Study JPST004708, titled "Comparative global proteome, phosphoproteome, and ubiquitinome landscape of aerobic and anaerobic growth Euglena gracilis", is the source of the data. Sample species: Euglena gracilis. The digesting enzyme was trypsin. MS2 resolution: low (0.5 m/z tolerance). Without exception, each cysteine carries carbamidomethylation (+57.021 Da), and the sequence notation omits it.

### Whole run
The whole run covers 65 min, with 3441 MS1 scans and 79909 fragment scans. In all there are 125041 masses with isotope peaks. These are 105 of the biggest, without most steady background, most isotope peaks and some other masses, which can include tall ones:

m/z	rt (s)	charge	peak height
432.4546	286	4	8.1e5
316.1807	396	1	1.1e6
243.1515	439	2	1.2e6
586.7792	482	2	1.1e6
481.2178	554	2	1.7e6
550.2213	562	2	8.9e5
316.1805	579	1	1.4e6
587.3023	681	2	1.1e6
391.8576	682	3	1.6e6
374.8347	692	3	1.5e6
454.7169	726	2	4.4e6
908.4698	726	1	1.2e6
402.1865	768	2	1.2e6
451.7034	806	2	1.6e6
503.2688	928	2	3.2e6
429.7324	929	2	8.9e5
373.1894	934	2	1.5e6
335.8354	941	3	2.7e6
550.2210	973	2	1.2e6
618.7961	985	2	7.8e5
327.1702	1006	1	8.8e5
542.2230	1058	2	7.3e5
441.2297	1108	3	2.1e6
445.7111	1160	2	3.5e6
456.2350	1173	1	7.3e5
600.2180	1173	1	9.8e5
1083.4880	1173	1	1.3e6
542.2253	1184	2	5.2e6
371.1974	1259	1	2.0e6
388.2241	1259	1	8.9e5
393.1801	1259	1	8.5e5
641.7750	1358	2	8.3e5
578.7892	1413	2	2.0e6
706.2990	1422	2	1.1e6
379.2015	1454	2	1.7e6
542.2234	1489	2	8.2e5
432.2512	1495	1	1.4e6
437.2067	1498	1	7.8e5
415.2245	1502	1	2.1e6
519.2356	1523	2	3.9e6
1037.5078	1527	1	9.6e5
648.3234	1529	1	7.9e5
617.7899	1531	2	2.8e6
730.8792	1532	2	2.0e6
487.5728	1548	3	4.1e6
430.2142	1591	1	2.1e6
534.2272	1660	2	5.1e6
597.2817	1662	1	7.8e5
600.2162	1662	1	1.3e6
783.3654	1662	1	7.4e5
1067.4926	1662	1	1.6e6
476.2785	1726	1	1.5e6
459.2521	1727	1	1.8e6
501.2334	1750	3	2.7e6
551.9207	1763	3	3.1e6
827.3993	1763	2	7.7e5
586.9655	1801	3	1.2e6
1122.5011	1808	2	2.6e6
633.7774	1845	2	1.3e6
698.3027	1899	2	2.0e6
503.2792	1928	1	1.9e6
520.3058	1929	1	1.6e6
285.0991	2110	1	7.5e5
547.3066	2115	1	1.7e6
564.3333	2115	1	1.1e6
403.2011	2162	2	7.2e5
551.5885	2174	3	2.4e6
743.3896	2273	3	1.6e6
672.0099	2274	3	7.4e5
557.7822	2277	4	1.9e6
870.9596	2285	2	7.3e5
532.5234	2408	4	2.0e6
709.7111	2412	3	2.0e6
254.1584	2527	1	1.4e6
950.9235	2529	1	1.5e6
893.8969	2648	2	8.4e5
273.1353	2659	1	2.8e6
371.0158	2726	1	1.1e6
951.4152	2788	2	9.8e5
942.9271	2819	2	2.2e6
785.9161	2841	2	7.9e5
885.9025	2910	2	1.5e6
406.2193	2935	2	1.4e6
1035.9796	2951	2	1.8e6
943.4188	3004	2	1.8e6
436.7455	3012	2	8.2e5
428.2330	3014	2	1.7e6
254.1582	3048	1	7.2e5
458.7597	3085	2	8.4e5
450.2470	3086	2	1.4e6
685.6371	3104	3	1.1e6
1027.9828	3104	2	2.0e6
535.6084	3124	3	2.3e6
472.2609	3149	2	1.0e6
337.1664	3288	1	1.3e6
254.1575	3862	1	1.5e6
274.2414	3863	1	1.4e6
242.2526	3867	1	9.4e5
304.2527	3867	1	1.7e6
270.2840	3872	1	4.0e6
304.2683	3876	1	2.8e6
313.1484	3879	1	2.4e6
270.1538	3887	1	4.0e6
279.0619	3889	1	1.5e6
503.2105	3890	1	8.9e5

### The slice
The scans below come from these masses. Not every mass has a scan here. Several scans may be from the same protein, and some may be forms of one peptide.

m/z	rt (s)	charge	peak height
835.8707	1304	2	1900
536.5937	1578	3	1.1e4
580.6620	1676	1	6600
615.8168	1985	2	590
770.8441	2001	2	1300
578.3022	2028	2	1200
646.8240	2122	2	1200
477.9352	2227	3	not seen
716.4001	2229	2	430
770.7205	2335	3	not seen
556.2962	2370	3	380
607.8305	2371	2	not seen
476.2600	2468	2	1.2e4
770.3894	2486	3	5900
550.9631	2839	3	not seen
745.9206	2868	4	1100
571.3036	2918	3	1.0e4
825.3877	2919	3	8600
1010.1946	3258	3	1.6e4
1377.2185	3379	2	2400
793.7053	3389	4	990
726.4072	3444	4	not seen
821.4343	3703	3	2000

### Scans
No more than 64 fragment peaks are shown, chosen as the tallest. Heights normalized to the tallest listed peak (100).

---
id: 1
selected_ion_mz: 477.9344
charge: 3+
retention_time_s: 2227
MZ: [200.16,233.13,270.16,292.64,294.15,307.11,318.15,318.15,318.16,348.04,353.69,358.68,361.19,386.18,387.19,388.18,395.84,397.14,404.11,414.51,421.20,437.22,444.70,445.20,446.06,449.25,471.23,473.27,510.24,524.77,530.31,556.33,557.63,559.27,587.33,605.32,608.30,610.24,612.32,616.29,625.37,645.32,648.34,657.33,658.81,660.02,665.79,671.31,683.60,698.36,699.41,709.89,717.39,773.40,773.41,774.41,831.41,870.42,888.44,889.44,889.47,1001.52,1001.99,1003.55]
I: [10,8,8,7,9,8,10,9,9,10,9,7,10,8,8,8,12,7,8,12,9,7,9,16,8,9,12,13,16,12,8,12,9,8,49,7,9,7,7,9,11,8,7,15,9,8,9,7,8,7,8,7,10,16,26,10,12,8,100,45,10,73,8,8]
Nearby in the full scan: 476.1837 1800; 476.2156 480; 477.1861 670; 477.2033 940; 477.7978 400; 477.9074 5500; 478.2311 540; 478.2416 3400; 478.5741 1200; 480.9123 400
Possible sequences:
#1 GLFIIDGEGK[GG]LR (confidence 99%)
Peak labels:
| m/z | ion |
|---|---|
| 530.31 | y3 |
| 587.33 | y4 |
| 294.15 | y4^2 |
| 773.41 | y6 |
| 387.19 | y6^2 |
| 888.44 | y7 |
| 445.20 | y7^2 |
| 1001.52 | y8 |
| 318.15 | b3 |
| 270.16 | y2-18 |
| 699.41 | y5-17 |
| 870.42 | y7-18 |
| 774.41 | y6+i |
| 889.44 | y7+i |

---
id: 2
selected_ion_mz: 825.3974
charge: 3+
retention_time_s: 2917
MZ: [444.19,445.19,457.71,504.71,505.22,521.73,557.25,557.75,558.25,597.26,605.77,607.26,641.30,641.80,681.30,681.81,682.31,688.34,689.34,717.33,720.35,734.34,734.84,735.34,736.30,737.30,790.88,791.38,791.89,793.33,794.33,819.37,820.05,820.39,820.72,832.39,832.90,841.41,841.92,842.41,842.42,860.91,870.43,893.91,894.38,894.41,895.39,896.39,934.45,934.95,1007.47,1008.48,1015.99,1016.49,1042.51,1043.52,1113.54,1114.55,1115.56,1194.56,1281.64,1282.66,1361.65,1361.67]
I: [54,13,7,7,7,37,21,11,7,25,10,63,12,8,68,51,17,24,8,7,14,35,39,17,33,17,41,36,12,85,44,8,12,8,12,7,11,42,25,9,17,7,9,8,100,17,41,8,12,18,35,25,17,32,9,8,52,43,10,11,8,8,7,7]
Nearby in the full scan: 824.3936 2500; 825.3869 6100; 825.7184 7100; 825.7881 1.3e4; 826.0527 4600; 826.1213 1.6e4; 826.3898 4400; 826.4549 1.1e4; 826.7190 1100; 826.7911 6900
Possible sequences:
#1 RPTWFPGAEAPAWLTGEYPGDR (confidence 99%)
Peak labels:
| m/z | ion |
|---|---|
| 444.19 | y4 |
| 607.26 | y5 |
| 736.30 | y6 |
| 793.33 | y7 |
| 894.38 | y8 |
| 1007.47 | y9 |
| 504.71 | y9^2 |
| 1361.65 | y12 |
| 681.30 | y12^2 |
| 717.33 | y13^2 |
| 893.91 | y17^2 |
| 688.34 | b5 |
| 457.71 | b8^2 |
| 1042.51 | b9 |
| 521.73 | b9^2 |
| 1113.54 | b10 |
| 557.25 | b10^2 |
| 605.77 | b11^2 |
| 1281.64 | b12 |
| 641.30 | b12^2 |
| 734.84 | b13^2 |
| 790.88 | b14^2 |
| 841.41 | b15^2 |
| 870.43 | b16^2 |
| 934.95 | b17^2 |
| 1016.49 | b18^2 |
| 832.39 | b15-18^2 |
| 860.91 | b16-18^2 |
| 819.37 | p-18^3 |
| 445.19 | y4+i |
| 689.34 | b5+i |
| 737.30 | y6+i |
| 794.33 | y7+i |
| 1008.48 | y9+i |
| 1114.55 | b10+i |
| 1282.66 | b12+i |

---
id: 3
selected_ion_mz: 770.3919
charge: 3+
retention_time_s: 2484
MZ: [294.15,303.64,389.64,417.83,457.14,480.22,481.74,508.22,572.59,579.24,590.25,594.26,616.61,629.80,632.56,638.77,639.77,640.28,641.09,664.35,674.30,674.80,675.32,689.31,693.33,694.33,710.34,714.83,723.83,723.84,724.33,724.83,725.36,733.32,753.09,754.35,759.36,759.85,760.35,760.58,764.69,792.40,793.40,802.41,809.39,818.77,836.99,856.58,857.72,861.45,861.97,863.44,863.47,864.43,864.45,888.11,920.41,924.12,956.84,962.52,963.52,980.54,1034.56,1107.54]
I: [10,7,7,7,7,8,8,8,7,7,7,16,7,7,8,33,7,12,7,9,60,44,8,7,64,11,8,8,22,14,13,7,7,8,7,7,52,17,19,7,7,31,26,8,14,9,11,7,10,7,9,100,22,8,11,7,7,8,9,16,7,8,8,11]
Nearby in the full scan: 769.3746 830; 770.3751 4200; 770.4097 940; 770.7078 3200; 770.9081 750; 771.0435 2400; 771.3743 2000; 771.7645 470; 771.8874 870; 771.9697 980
Possible sequences:
#1 PATVQHPAPDFDAVAVVNGEFK (confidence 90%)
Peak labels:
| m/z | ion |
|---|---|
| 294.15 | y2 |
| 594.26 | y5 |
| 693.33 | y6 |
| 792.40 | y7 |
| 863.44 | y8 |
| 962.52 | y9 |
| 481.74 | y9^2 |
| 754.35 | y14^2 |
| 802.41 | b8 |
| 638.77 | b12^2 |
| 674.30 | b13^2 |
| 723.83 | b14^2 |
| 759.36 | b15^2 |
| 809.39 | b16^2 |
| 629.80 | b12-18^2 |
| 694.33 | y6+i |
| 963.52 | y9+i |

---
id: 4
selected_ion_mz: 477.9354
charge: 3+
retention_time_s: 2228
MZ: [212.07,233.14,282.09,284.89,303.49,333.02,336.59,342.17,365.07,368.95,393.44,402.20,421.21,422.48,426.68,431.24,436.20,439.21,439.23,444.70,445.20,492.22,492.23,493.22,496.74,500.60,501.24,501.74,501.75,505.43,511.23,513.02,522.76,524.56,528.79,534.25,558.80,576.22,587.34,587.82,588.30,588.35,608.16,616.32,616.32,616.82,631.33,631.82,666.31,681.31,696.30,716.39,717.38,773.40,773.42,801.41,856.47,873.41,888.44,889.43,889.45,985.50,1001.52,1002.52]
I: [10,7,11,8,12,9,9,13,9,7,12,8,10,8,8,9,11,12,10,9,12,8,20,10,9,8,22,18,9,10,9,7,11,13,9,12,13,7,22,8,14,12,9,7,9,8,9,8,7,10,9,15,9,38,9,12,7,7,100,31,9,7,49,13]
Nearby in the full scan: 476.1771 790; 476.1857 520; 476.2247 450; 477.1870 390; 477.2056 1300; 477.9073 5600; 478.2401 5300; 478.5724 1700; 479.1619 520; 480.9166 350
Same precursor as scan 1 and at about the same time. Recurring here: scan 1's y4, y6, y7, y7^2 and y8.
Possible sequences:
#1 GLFIIDGEGK[GG]LR (confidence 99%)
Peak labels:
| m/z | ion |
|---|---|
| 587.34 | y4 |
| 773.40 | y6 |
| 888.44 | y7 |
| 445.20 | y7^2 |
| 1001.52 | y8 |
| 501.24 | y8^2 |
| 631.33 | y10^2 |
| 431.24 | b4 |
| 492.22 | y8-18^2 |
| 716.39 | y5 or b7 |
| 889.43 | y7+i |
| 1002.52 | y8+i |

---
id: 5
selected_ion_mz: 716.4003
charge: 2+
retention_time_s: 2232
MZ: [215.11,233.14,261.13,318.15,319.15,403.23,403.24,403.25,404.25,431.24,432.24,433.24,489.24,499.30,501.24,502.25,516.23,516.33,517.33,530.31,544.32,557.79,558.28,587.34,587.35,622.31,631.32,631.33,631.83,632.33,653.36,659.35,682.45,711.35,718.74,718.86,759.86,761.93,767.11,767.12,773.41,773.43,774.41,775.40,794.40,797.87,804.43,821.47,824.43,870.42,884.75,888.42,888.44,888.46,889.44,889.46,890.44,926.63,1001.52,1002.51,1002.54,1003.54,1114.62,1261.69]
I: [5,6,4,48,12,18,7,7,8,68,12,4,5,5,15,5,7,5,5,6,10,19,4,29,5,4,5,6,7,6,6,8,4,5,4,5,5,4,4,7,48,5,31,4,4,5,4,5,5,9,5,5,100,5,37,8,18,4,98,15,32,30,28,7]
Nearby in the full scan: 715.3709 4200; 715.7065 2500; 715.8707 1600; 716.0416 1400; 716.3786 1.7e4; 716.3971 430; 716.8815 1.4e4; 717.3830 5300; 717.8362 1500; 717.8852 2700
Same neutral mass as scan 4, at another charge and at about the same time. Shared peaks include scan 4's b4, y4, y6, y7, y8 and y8^2.
Possible sequences:
#1 GLFIIDGEGK[GG]LR (confidence 99%)
Peak labels:
| m/z | ion |
|---|---|
| 530.31 | y3 |
| 587.34 | y4 |
| 773.41 | y6 |
| 888.44 | y7 |
| 1001.52 | y8 |
| 501.24 | y8^2 |
| 1114.62 | y9 |
| 557.79 | y9^2 |
| 1261.69 | y10 |
| 318.15 | b3 |
| 431.24 | b4 |
| 544.32 | b5 |
| 659.35 | b6 |
| 870.42 | y7-18 |
| 403.23 | a4 |
| 516.33 | a5 |
| 432.24 | b4+i |
| 1002.51 | y8+i |

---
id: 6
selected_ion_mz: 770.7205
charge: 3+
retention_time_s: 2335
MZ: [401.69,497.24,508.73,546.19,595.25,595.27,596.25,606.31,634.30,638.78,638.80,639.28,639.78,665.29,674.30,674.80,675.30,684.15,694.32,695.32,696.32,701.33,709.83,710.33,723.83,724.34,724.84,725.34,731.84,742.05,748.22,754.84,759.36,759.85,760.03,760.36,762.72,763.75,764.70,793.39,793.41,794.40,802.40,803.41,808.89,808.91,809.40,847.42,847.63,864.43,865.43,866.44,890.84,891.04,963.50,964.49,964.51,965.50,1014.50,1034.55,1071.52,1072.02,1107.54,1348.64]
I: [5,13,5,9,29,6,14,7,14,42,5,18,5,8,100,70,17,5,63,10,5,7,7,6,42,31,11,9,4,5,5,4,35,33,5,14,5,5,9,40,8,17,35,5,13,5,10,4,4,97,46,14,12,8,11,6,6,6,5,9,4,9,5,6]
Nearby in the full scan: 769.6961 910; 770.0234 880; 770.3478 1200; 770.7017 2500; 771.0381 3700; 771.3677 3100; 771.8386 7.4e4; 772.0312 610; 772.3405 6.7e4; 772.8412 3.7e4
Compared with scan 3, the neutral mass is about 0.99 Da heavier. The peaks in common include scan 3's b8, b12^2, b13^2, b14^2, b15^2, b16^2 and y14^2.
Possible sequences:
#1 PATVQHPAPDFDAVAVVN[Deamidated]GEFK (confidence 90%)
Peak labels:
| m/z | ion |
|---|---|
| 595.25 | y5 |
| 694.32 | y6 |
| 793.39 | y7 |
| 864.43 | y8 |
| 963.50 | y9 |
| 1034.55 | y10 |
| 754.84 | y14^2 |
| 1072.02 | y20^2 |
| 1107.54 | y21^2 |
| 497.24 | b5 |
| 634.30 | b6 |
| 802.40 | b8 |
| 401.69 | b8^2 |
| 1014.50 | b10 |
| 638.78 | b12^2 |
| 674.30 | b13^2 |
| 723.83 | b14^2 |
| 759.36 | b15^2 |
| 808.89 | b16^2 |
| 847.42 | y8-17 |
| 665.29 | b13-18^2 |
| 606.31 | a6 |
| 764.70 | p-18^3 |
| 695.32 | y6+i |
| 803.41 | b8+i |
| 865.43 | y8+i |
| 964.49 | y9+i |

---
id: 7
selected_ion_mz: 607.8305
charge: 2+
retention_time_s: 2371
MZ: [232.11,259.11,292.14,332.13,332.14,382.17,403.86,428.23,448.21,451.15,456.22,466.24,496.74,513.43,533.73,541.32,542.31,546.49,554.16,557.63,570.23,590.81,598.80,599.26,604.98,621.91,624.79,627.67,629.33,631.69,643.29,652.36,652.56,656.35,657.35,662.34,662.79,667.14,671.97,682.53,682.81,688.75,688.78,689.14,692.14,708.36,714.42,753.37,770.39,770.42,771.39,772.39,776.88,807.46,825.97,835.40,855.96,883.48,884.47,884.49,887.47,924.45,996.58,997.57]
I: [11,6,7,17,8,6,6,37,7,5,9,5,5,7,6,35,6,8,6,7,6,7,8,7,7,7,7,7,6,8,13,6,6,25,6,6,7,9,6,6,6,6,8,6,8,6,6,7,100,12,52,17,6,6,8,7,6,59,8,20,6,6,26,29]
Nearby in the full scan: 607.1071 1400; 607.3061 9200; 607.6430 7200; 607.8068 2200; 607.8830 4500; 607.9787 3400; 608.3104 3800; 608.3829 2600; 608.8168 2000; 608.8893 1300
Possible sequences:
#1 SMLINDLPVGR (confidence 99%)
Peak labels:
| m/z | ion |
|---|---|
| 232.11 | y2 |
| 428.23 | y4 |
| 541.32 | y5 |
| 656.35 | y6 |
| 770.39 | y7 |
| 883.48 | y8 |
| 996.58 | y9 |
| 332.13 | b3 |
| 884.47 | b8 |
| 753.37 | y7-17 |

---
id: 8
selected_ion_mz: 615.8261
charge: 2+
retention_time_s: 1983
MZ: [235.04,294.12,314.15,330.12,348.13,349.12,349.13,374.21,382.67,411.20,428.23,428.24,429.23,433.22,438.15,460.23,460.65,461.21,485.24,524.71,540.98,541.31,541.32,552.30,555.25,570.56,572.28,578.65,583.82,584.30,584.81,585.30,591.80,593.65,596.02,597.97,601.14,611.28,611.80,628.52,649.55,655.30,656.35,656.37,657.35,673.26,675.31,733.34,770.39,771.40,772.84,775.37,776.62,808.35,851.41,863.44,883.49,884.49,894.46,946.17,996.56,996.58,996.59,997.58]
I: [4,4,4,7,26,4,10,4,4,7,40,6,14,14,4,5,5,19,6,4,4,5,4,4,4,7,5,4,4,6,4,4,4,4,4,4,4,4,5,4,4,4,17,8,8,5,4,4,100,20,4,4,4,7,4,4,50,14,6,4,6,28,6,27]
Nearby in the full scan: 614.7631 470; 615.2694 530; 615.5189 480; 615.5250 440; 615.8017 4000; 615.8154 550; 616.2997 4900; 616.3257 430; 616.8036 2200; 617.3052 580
Against scan 7, this peptide measures about 15.99 Da heavier. Shared peaks include that scan's y4, y5, y6, y7, y8 and y9. Moved by the same mass: that scan's b3 to 348.13.
Possible sequences:
#1 SM[Oxidation]LINDLPVGR (confidence 99%)
Peak labels:
| m/z | ion |
|---|---|
| 428.23 | y4 |
| 541.31 | y5 |
| 656.35 | y6 |
| 770.39 | y7 |
| 883.49 | y8 |
| 996.58 | y9 |
| 235.04 | b2 |
| 348.13 | b3 |
| 461.21 | b4 |
| 314.15 | y3-17 |
| 411.20 | y4-17 |
| 330.12 | b3-18 |
| 673.26 | b6-17 |
| 433.22 | a4 |
| 775.37 | a7 |
| 771.40 | y7+i |
| 884.49 | y8+i |

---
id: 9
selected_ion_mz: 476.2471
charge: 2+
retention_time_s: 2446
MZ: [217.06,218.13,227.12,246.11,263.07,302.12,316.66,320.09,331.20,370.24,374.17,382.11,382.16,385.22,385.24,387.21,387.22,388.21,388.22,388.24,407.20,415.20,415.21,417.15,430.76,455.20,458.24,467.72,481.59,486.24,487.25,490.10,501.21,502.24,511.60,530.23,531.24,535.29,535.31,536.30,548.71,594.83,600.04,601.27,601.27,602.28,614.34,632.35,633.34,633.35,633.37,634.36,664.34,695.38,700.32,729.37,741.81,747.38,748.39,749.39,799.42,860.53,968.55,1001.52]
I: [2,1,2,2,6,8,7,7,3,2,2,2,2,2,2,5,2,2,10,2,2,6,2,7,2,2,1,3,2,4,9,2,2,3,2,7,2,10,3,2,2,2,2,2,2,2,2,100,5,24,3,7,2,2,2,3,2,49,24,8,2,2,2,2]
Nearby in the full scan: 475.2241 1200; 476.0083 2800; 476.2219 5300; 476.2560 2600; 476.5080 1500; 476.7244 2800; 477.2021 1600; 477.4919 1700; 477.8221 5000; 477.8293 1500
Possible sequences:
#1 GFDPFGLAK (confidence 99%)
Peak labels:
| m/z | ion |
|---|---|
| 331.20 | y3 |
| 388.22 | y4 |
| 535.29 | y5 |
| 632.35 | y6 |
| 316.66 | y6^2 |
| 747.38 | y7 |
| 320.09 | b3 |
| 417.15 | b4 |
| 614.34 | y6-18 |
| 729.37 | y7-18 |
| 302.12 | b3-18 |
| 633.34 | y6+i |
| 748.39 | y7+i |

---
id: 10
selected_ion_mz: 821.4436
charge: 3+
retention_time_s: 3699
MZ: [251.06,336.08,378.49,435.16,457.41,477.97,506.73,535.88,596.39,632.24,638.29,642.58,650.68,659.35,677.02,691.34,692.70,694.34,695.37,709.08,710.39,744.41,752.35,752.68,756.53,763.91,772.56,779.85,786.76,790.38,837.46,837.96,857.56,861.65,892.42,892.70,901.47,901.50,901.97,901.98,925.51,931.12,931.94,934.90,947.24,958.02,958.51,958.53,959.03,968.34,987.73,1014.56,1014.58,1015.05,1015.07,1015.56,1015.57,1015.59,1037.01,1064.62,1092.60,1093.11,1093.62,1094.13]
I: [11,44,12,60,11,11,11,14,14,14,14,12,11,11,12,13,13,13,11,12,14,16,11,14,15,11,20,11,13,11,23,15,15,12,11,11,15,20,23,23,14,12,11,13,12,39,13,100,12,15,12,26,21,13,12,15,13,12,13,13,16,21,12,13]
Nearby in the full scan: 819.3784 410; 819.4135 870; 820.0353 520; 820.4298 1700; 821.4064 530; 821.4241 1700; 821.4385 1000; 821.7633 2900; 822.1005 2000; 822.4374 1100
Possible sequences:
#1 DYGVLIEGAGVALRGLFIIDGEGK (confidence 90%)
Peak labels:
| m/z | ion |
|---|---|
| 659.35 | y12^2 |
| 744.41 | y14^2 |
| 901.50 | y18^2 |
| 958.53 | y19^2 |
| 1014.56 | y20^2 |
| 1092.60 | y22^2 |
| 336.08 | b3 |
| 435.16 | b4 |
| 790.38 | b7 |
| 1037.01 | b20^2 |
| 251.06 | a2 |

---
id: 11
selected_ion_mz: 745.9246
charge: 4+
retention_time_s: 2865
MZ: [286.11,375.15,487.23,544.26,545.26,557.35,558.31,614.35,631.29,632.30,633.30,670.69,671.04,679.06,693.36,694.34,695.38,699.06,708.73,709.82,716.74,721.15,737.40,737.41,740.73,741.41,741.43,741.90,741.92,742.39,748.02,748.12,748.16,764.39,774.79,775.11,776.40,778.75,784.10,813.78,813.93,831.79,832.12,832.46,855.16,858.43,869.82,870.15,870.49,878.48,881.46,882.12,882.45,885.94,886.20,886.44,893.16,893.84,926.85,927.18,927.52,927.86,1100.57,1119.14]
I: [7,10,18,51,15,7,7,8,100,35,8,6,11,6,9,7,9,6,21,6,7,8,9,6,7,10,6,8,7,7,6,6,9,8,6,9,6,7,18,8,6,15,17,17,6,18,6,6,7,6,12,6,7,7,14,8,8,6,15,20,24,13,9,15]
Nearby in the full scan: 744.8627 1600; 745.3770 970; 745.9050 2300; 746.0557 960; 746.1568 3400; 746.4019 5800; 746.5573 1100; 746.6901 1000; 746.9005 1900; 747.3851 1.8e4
Possible sequences:
#1 TTTAIAVKKAIEQGLQKVEINISGPGTGR (confidence 99%)
Peak labels:
| m/z | ion |
|---|---|
| 487.23 | y5 |
| 544.26 | y6 |
| 631.29 | y7 |
| 858.43 | y9 |
| 1100.57 | y11 |
| 775.11 | y22^3 |
| 893.16 | y26^3 |
| 927.18 | y27^3 |
| 375.15 | b4 |
| 671.04 | b19^3 |
| 708.73 | b20^3 |
| 1119.14 | b21^2 |
| 286.11 | b3-18 |
| 832.12 | y24^3 or b24^3 |
| 741.41 | p-18^4 |
| 545.26 | y6+i |
| 632.30 | y7+i |

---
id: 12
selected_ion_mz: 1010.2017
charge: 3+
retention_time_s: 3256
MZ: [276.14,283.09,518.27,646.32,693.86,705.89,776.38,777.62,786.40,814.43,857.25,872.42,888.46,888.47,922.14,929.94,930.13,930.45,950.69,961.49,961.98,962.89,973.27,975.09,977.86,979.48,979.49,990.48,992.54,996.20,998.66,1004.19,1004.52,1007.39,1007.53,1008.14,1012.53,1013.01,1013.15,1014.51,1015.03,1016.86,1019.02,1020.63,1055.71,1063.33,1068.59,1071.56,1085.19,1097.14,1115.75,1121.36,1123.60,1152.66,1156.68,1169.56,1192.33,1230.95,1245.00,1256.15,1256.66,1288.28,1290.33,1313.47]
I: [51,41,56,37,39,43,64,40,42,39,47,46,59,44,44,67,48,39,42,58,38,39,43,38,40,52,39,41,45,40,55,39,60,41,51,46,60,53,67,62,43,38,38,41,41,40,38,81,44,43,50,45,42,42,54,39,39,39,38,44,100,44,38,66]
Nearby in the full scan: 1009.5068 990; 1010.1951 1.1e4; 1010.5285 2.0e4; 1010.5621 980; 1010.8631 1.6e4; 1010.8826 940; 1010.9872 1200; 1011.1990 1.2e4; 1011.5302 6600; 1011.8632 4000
Possible sequences:
#1 FKEIGAELLAVSVDSQFSHLAWINTPR (confidence 90%)
Peak labels:
| m/z | ion |
|---|---|
| 786.40 | y6 |
| 857.25 | y7 |
| 929.94 | y16^2 |
| 979.48 | y17^2 |
| 1014.51 | y18^2 |
| 1071.56 | y19^2 |
| 1192.33 | y21^2 |
| 1256.15 | y23^2 |
| 276.14 | b2 |
| 518.27 | b4 |
| 646.32 | b6 |
| 888.46 | b8 |
| 961.49 | b18^2 or y26^3 |
| 1004.52 | p-18^3 |

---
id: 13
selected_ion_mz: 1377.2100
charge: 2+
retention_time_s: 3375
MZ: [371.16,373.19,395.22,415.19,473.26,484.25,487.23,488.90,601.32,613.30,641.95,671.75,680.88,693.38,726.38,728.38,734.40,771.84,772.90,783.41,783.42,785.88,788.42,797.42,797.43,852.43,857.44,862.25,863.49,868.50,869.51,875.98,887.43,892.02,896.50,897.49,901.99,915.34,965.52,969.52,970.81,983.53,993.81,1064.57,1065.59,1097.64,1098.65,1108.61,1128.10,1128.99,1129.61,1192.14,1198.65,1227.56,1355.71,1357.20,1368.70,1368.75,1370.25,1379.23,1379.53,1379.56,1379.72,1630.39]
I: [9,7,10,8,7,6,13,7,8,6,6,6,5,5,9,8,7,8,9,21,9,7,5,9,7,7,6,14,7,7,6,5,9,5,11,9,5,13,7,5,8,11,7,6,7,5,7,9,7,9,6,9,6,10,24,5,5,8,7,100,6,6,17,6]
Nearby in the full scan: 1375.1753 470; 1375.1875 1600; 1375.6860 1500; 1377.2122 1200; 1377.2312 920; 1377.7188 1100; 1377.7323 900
Compared with scan 12, this peptide measures about 275.18 Da lighter. The peaks in common include that scan's y7 and y21^2. Shifted by that mass: scan 12's b6 to 371.16 (b4 here), b8 to 613.30 (b6 here).
Possible sequences:
#1 EIGAELLAVSVDSQFSHLAWINTPR (confidence 98%)
Peak labels:
| m/z | ion |
|---|---|
| 373.19 | y3 |
| 487.23 | y4 |
| 857.44 | y7 |
| 1192.14 | y21^2 |
| 1227.56 | y22^2 |
| 371.16 | b4 |
| 613.30 | b6 |
| 726.38 | b7 |
| 797.42 | b8 |
| 896.50 | b9 |
| 983.53 | b10 |
| 965.52 | b10-18 |
| 1064.57 | b11-18 |
| 1065.59 | b11-17 |
| 868.50 | a9 |

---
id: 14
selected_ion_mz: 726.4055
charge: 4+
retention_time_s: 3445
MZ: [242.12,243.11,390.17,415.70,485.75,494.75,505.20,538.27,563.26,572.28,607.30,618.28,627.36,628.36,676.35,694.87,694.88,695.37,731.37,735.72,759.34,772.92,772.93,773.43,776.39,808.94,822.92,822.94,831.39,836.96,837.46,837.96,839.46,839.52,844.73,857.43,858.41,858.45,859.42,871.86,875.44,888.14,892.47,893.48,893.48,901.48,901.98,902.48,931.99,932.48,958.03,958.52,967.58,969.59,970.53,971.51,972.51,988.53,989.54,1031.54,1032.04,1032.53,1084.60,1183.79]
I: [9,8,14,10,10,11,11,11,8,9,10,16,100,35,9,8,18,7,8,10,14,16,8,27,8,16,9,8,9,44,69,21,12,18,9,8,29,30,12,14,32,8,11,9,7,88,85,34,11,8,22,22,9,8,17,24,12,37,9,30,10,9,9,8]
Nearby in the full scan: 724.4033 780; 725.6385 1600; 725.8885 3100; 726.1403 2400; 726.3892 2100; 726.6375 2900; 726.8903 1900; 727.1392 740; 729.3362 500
Against scan 10, this peptide measures about 440.28 Da heavier. Recurring here: that scan's y18^2 and y19^2. Moved by the same mass: that scan's b3 to 776.39 (b7 here), b4 to 875.44 (b8 here).
Possible sequences:
#1 QIAKDYGVLIEGAGVALRGLFIIDGEGK (confidence 99%)
Peak labels:
| m/z | ion |
|---|---|
| 390.17 | y4 |
| 505.20 | y5 |
| 618.28 | y6 |
| 731.37 | y7 |
| 694.88 | y13^2 |
| 773.43 | y15^2 |
| 808.94 | y16^2 |
| 837.46 | y17^2 |
| 901.48 | y18^2 |
| 958.52 | y19^2 |
| 888.14 | y26^3 |
| 242.12 | b2 |
| 776.39 | b7 |
| 875.44 | b8 |
| 988.53 | b9 |
| 494.75 | b9^2 |
| 1031.54 | y10-17 |
| 538.27 | b5-18 |
| 759.34 | b7-17 |
| 857.43 | b8-18 |
| 970.53 | b9-18 |
| 971.51 | b9-17 |
| 1084.60 | b10-17 |
| 858.41 | b8-17 or y25-18^3 |
| 972.51 | b9-17+i |
| 989.54 | b9+i |

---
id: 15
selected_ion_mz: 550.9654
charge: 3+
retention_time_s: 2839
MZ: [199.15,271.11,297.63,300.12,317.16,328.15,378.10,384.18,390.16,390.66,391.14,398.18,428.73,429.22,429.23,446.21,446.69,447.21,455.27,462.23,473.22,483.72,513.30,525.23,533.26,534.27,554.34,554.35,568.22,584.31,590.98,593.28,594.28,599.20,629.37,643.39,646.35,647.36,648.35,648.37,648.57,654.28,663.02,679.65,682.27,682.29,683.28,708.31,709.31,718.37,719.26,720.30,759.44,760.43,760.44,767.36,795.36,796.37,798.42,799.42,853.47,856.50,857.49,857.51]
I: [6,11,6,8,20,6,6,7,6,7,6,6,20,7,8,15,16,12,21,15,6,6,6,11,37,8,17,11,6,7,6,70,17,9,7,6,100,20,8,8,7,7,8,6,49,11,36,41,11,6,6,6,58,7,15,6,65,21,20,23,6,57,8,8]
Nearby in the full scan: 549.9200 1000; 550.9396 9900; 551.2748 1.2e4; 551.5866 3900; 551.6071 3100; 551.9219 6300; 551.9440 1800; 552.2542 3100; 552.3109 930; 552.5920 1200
Possible sequences:
#1 GGLGHMEIPLIADVTK (confidence 90%)
Peak labels:
| m/z | ion |
|---|---|
| 462.23 | y4 |
| 533.26 | y5 |
| 646.35 | y6 |
| 759.44 | y7 |
| 856.50 | y8 |
| 428.73 | y8^2 |
| 682.27 | b7 |
| 795.36 | b8 |
| 398.18 | b8^2 |
| 446.69 | b9^2 |
| 629.37 | y6-17 |
| 525.23 | a6 |
| 654.28 | a7 |
| 534.27 | y5+i |
| 647.36 | y6+i |
| 760.43 | y7+i |
| 796.37 | b8+i |
| 857.49 | y8+i |

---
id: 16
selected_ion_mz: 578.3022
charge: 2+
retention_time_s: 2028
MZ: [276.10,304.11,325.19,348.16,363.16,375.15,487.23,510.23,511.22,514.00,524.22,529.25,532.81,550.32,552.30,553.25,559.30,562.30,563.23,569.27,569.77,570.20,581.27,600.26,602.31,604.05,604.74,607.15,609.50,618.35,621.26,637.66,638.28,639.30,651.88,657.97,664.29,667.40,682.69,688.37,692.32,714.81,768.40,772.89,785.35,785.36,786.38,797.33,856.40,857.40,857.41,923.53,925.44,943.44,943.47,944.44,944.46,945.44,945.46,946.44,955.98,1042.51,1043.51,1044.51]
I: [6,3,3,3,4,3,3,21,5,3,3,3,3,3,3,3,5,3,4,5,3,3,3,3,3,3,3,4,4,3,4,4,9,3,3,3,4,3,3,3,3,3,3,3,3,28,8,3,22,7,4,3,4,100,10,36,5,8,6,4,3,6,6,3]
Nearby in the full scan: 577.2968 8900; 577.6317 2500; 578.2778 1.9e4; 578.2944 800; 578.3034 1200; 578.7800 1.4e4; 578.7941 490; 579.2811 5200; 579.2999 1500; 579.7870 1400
Possible sequences:
#1 LVSAFQFTDK (confidence 99%)
Peak labels:
| m/z | ion |
|---|---|
| 363.16 | y3 |
| 510.23 | y4 |
| 638.28 | y5 |
| 785.36 | y6 |
| 856.40 | y7 |
| 943.44 | y8 |
| 1042.51 | y9 |
| 621.26 | y5-17 |
| 925.44 | y8-18 |
| 618.35 | a6 |
| 511.22 | y4+i |
| 639.30 | y5+i |
| 786.38 | y6+i |
| 857.40 | y7+i |

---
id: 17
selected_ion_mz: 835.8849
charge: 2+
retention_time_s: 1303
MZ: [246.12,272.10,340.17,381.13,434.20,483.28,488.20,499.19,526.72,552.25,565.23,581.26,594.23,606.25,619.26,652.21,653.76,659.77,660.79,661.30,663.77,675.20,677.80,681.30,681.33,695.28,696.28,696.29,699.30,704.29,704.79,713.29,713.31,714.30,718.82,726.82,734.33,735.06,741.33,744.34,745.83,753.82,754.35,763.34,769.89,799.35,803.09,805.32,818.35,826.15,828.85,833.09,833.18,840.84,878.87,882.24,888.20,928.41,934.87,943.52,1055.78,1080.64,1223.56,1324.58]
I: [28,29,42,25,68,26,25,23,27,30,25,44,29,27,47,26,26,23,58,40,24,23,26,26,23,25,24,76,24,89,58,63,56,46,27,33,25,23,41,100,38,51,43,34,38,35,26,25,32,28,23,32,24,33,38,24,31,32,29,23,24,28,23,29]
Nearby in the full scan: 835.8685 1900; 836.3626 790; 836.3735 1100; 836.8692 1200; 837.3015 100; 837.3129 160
Possible sequences:
#1 ADPK[GG]GSQEYFSTVQ (confidence 98%)
Peak labels:
| m/z | ion |
|---|---|
| 246.12 | y2 |
| 434.20 | y4 |
| 581.26 | y5 |
| 744.34 | y6 |
| 619.26 | b10^2 |
| 1324.58 | b11 |
| 713.29 | b12^2 |
| 565.23 | b5-18 |
| 652.21 | b6-18 |

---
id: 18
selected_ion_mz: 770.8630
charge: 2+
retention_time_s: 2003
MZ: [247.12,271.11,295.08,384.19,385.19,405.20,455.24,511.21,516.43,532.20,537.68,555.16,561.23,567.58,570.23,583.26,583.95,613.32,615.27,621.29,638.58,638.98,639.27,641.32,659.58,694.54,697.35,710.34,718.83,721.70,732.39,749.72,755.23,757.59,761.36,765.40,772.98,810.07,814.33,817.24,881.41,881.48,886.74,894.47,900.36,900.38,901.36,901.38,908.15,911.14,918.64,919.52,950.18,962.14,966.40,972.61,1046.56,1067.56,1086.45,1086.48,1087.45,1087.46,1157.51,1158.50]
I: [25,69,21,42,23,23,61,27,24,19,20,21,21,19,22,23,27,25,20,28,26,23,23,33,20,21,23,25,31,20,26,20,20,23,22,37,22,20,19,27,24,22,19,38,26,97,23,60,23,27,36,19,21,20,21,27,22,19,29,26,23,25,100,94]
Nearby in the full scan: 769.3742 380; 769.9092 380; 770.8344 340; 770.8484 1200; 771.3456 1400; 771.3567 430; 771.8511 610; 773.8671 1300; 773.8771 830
Possible sequences:
#1 GNVIAWSSSGACGFK (confidence 90%)
Peak labels:
| m/z | ion |
|---|---|
| 511.21 | y4 |
| 639.27 | y6 |
| 900.38 | y9 |
| 1086.45 | y10 |
| 1157.51 | y11 |
| 271.11 | b3 |
| 384.19 | b4 |
| 455.24 | b5 |
| 641.32 | b6 |
| 621.29 | y6-18 |
| 710.34 | b7-18 |
| 613.32 | a6 |
| 901.36 | y9+i |

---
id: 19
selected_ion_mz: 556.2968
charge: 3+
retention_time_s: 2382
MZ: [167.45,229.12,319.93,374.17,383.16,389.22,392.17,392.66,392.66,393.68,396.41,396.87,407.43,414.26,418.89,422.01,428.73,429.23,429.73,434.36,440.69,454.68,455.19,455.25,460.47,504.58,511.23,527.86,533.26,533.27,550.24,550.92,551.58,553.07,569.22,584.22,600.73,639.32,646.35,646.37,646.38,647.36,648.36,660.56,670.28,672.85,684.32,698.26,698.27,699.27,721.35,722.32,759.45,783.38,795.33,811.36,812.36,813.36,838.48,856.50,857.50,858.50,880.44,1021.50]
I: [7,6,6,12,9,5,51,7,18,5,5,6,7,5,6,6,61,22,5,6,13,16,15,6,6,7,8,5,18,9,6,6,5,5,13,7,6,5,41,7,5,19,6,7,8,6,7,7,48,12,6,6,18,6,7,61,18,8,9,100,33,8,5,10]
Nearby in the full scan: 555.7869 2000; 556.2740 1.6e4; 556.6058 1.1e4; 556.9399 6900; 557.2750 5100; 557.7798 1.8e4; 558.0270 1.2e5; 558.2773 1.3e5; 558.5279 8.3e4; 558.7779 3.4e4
Relative to scan 15, the neutral mass is about 15.99 Da heavier. Shared peaks include that scan's y5, y6, y7, y8 and y8^2. Moved by the same mass, divided by the ion's charge: scan 15's b7 to 698.27, b8 to 811.36, b9^2 to 454.68.
Possible sequences:
#1 GGLGHM[Oxidation]EIPLIADVTK (confidence 98%)
Peak labels:
| m/z | ion |
|---|---|
| 533.26 | y5 |
| 646.35 | y6 |
| 759.45 | y7 |
| 856.50 | y8 |
| 428.73 | y8^2 |
| 569.22 | b6 |
| 698.27 | b7 |
| 811.36 | b8 |
| 454.68 | b9^2 |
| 1021.50 | b10 |
| 511.23 | b10^2 |
| 838.48 | y8-18 |
| 670.28 | a7 |
| 699.27 | b7+i |
| 812.36 | b8+i |
| 857.50 | y8+i |

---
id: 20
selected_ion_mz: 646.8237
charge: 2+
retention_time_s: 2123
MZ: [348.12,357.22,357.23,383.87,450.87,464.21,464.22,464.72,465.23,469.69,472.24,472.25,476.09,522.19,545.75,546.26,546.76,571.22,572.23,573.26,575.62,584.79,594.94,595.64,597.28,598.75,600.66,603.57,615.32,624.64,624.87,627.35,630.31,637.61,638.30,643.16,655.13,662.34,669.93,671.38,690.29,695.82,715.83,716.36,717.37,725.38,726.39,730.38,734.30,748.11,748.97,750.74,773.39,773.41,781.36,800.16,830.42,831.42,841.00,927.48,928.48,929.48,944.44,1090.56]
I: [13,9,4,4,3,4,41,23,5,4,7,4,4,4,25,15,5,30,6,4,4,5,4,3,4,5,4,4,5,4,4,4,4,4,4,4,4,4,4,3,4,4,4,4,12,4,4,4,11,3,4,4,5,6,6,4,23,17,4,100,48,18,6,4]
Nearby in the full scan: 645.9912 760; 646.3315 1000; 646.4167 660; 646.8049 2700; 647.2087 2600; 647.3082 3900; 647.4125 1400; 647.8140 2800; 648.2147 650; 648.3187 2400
Possible sequences:
#1 TTYPGGPFDPLK (confidence 95%)
Peak labels:
| m/z | ion |
|---|---|
| 357.22 | y3 |
| 472.24 | y4 |
| 716.36 | y6 |
| 773.41 | y7 |
| 830.42 | y8 |
| 927.48 | y9 |
| 464.22 | y9^2 |
| 1090.56 | y10 |
| 545.75 | y10^2 |
| 348.12 | b3-18 |
| 928.48 | y9+i |

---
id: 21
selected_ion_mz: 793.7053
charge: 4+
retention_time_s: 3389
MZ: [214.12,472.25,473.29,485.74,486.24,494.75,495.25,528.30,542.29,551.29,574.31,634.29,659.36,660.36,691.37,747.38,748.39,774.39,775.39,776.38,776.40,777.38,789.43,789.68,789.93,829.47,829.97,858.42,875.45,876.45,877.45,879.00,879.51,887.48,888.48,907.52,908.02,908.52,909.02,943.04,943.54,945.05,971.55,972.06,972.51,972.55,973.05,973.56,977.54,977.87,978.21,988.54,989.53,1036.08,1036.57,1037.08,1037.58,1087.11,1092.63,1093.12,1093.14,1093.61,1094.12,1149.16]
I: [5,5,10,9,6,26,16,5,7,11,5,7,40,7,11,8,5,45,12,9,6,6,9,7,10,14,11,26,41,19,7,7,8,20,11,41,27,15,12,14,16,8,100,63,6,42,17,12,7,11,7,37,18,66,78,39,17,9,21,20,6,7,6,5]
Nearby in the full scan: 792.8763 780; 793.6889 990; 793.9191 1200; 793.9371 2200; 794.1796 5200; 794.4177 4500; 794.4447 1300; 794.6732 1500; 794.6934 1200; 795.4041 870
Against scan 14, this peptide measures about 269.20 Da heavier. The peaks in common include that scan's b7, b8, b9 and b9^2. Shifted by that mass, divided by the ion's charge: that scan's y4 to 659.36 (y6 here), y5 to 774.39 (y7 here), y6 to 887.48 (y8 here), y13^2 to 829.47 (y15^2 here), y16^2 to 943.54 (y18^2 here).
Possible sequences:
#1 QIAKDYGVLIEGAGVALRGLFIIDGEGKLR (confidence 99%)
Peak labels:
| m/z | ion |
|---|---|
| 473.29 | y4 |
| 659.36 | y6 |
| 774.39 | y7 |
| 887.48 | y8 |
| 574.31 | y10^2 |
| 829.47 | y15^2 |
| 879.51 | y16^2 |
| 907.52 | y17^2 |
| 943.54 | y18^2 |
| 971.55 | y19^2 |
| 1036.57 | y20^2 |
| 1092.63 | y21^2 |
| 1149.16 | y22^2 |
| 977.87 | y28^3 |
| 776.40 | b7 |
| 875.45 | b8 |
| 988.54 | b9 |
| 494.75 | b9^2 |
| 551.29 | b10^2 |
| 1087.11 | b21^2 |
| 858.42 | b8-17 |
| 214.12 | a2 |
| 528.30 | a5 |
| 691.37 | a6 or y20^3 |
| 789.43 | p-18^4 |
| 660.36 | y6+i |
| 775.39 | y7+i |
| 876.45 | b8+i |
| 888.48 | y8+i |
| 989.53 | b9+i |

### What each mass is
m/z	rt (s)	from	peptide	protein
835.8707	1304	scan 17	ADPK[GG]GSQEYFSTVQ	prx1
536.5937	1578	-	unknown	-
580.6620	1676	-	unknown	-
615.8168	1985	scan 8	SM[Oxidation]LINDLPVGR	prx1
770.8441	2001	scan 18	GNVIAWSSSGACGFK	rps11
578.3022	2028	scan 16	LVSAFQFTDK	prx1
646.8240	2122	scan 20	TTYPGGPFDPLK	Lhcbm10
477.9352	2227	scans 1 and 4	GLFIIDGEGK[GG]LR	prx1
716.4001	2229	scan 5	GLFIIDGEGK[GG]LR	prx1
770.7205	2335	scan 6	PATVQHPAPDFDAVAVVN[Deamidated]GEFK	prx1
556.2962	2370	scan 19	GGLGHM[Oxidation]EIPLIADVTK	prx1
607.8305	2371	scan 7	SMLINDLPVGR	prx1
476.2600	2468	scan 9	GFDPFGLAK	Lhcbm10
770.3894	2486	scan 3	PATVQHPAPDFDAVAVVNGEFK	prx1
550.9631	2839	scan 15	GGLGHMEIPLIADVTK	prx1
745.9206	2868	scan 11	TTTAIAVKKAIEQGLQKVEINISGPGTGR	rps11
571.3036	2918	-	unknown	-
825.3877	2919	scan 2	RPTWFPGAEAPAWLTGEYPGDR	Lhcbm10
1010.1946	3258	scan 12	FKEIGAELLAVSVDSQFSHLAWINTPR	prx1
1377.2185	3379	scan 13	EIGAELLAVSVDSQFSHLAWINTPR	prx1
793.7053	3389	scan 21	QIAKDYGVLIEGAGVALRGLFIIDGEGKLR	prx1
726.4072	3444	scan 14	QIAKDYGVLIEGAGVALRGLFIIDGEGK	prx1
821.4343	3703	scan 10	DYGVLIEGAGVALRGLFIIDGEGK	prx1

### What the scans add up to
- Scans 1, 3, 4, 5, 6, 7, 8, 10, 12, 13, 14, 15, 16, 17, 19 and 21: 11 peptides of thioredoxin-dependent peroxiredoxin (prx1, W8VZ53, Euglena gracilis). These scans cover residues 2-23, 62-88, 91-147, 155-164 and 182-195 of its 195 residues.
- Scans 2, 9 and 20: 3 peptides of Chloroplast light-harvesting complex II protein (Lhcbm10, A8HPH1, Euglena gracilis). These scans cover residues 74-85, 173-181 and 360-381 of its 562 residues.
- Scans 11 and 18: 2 peptides of Small ribosomal subunit protein uS11c (rps11, P27419, Euglena gracilis). These scans cover residues 39-53 and 65-93 of its 129 residues.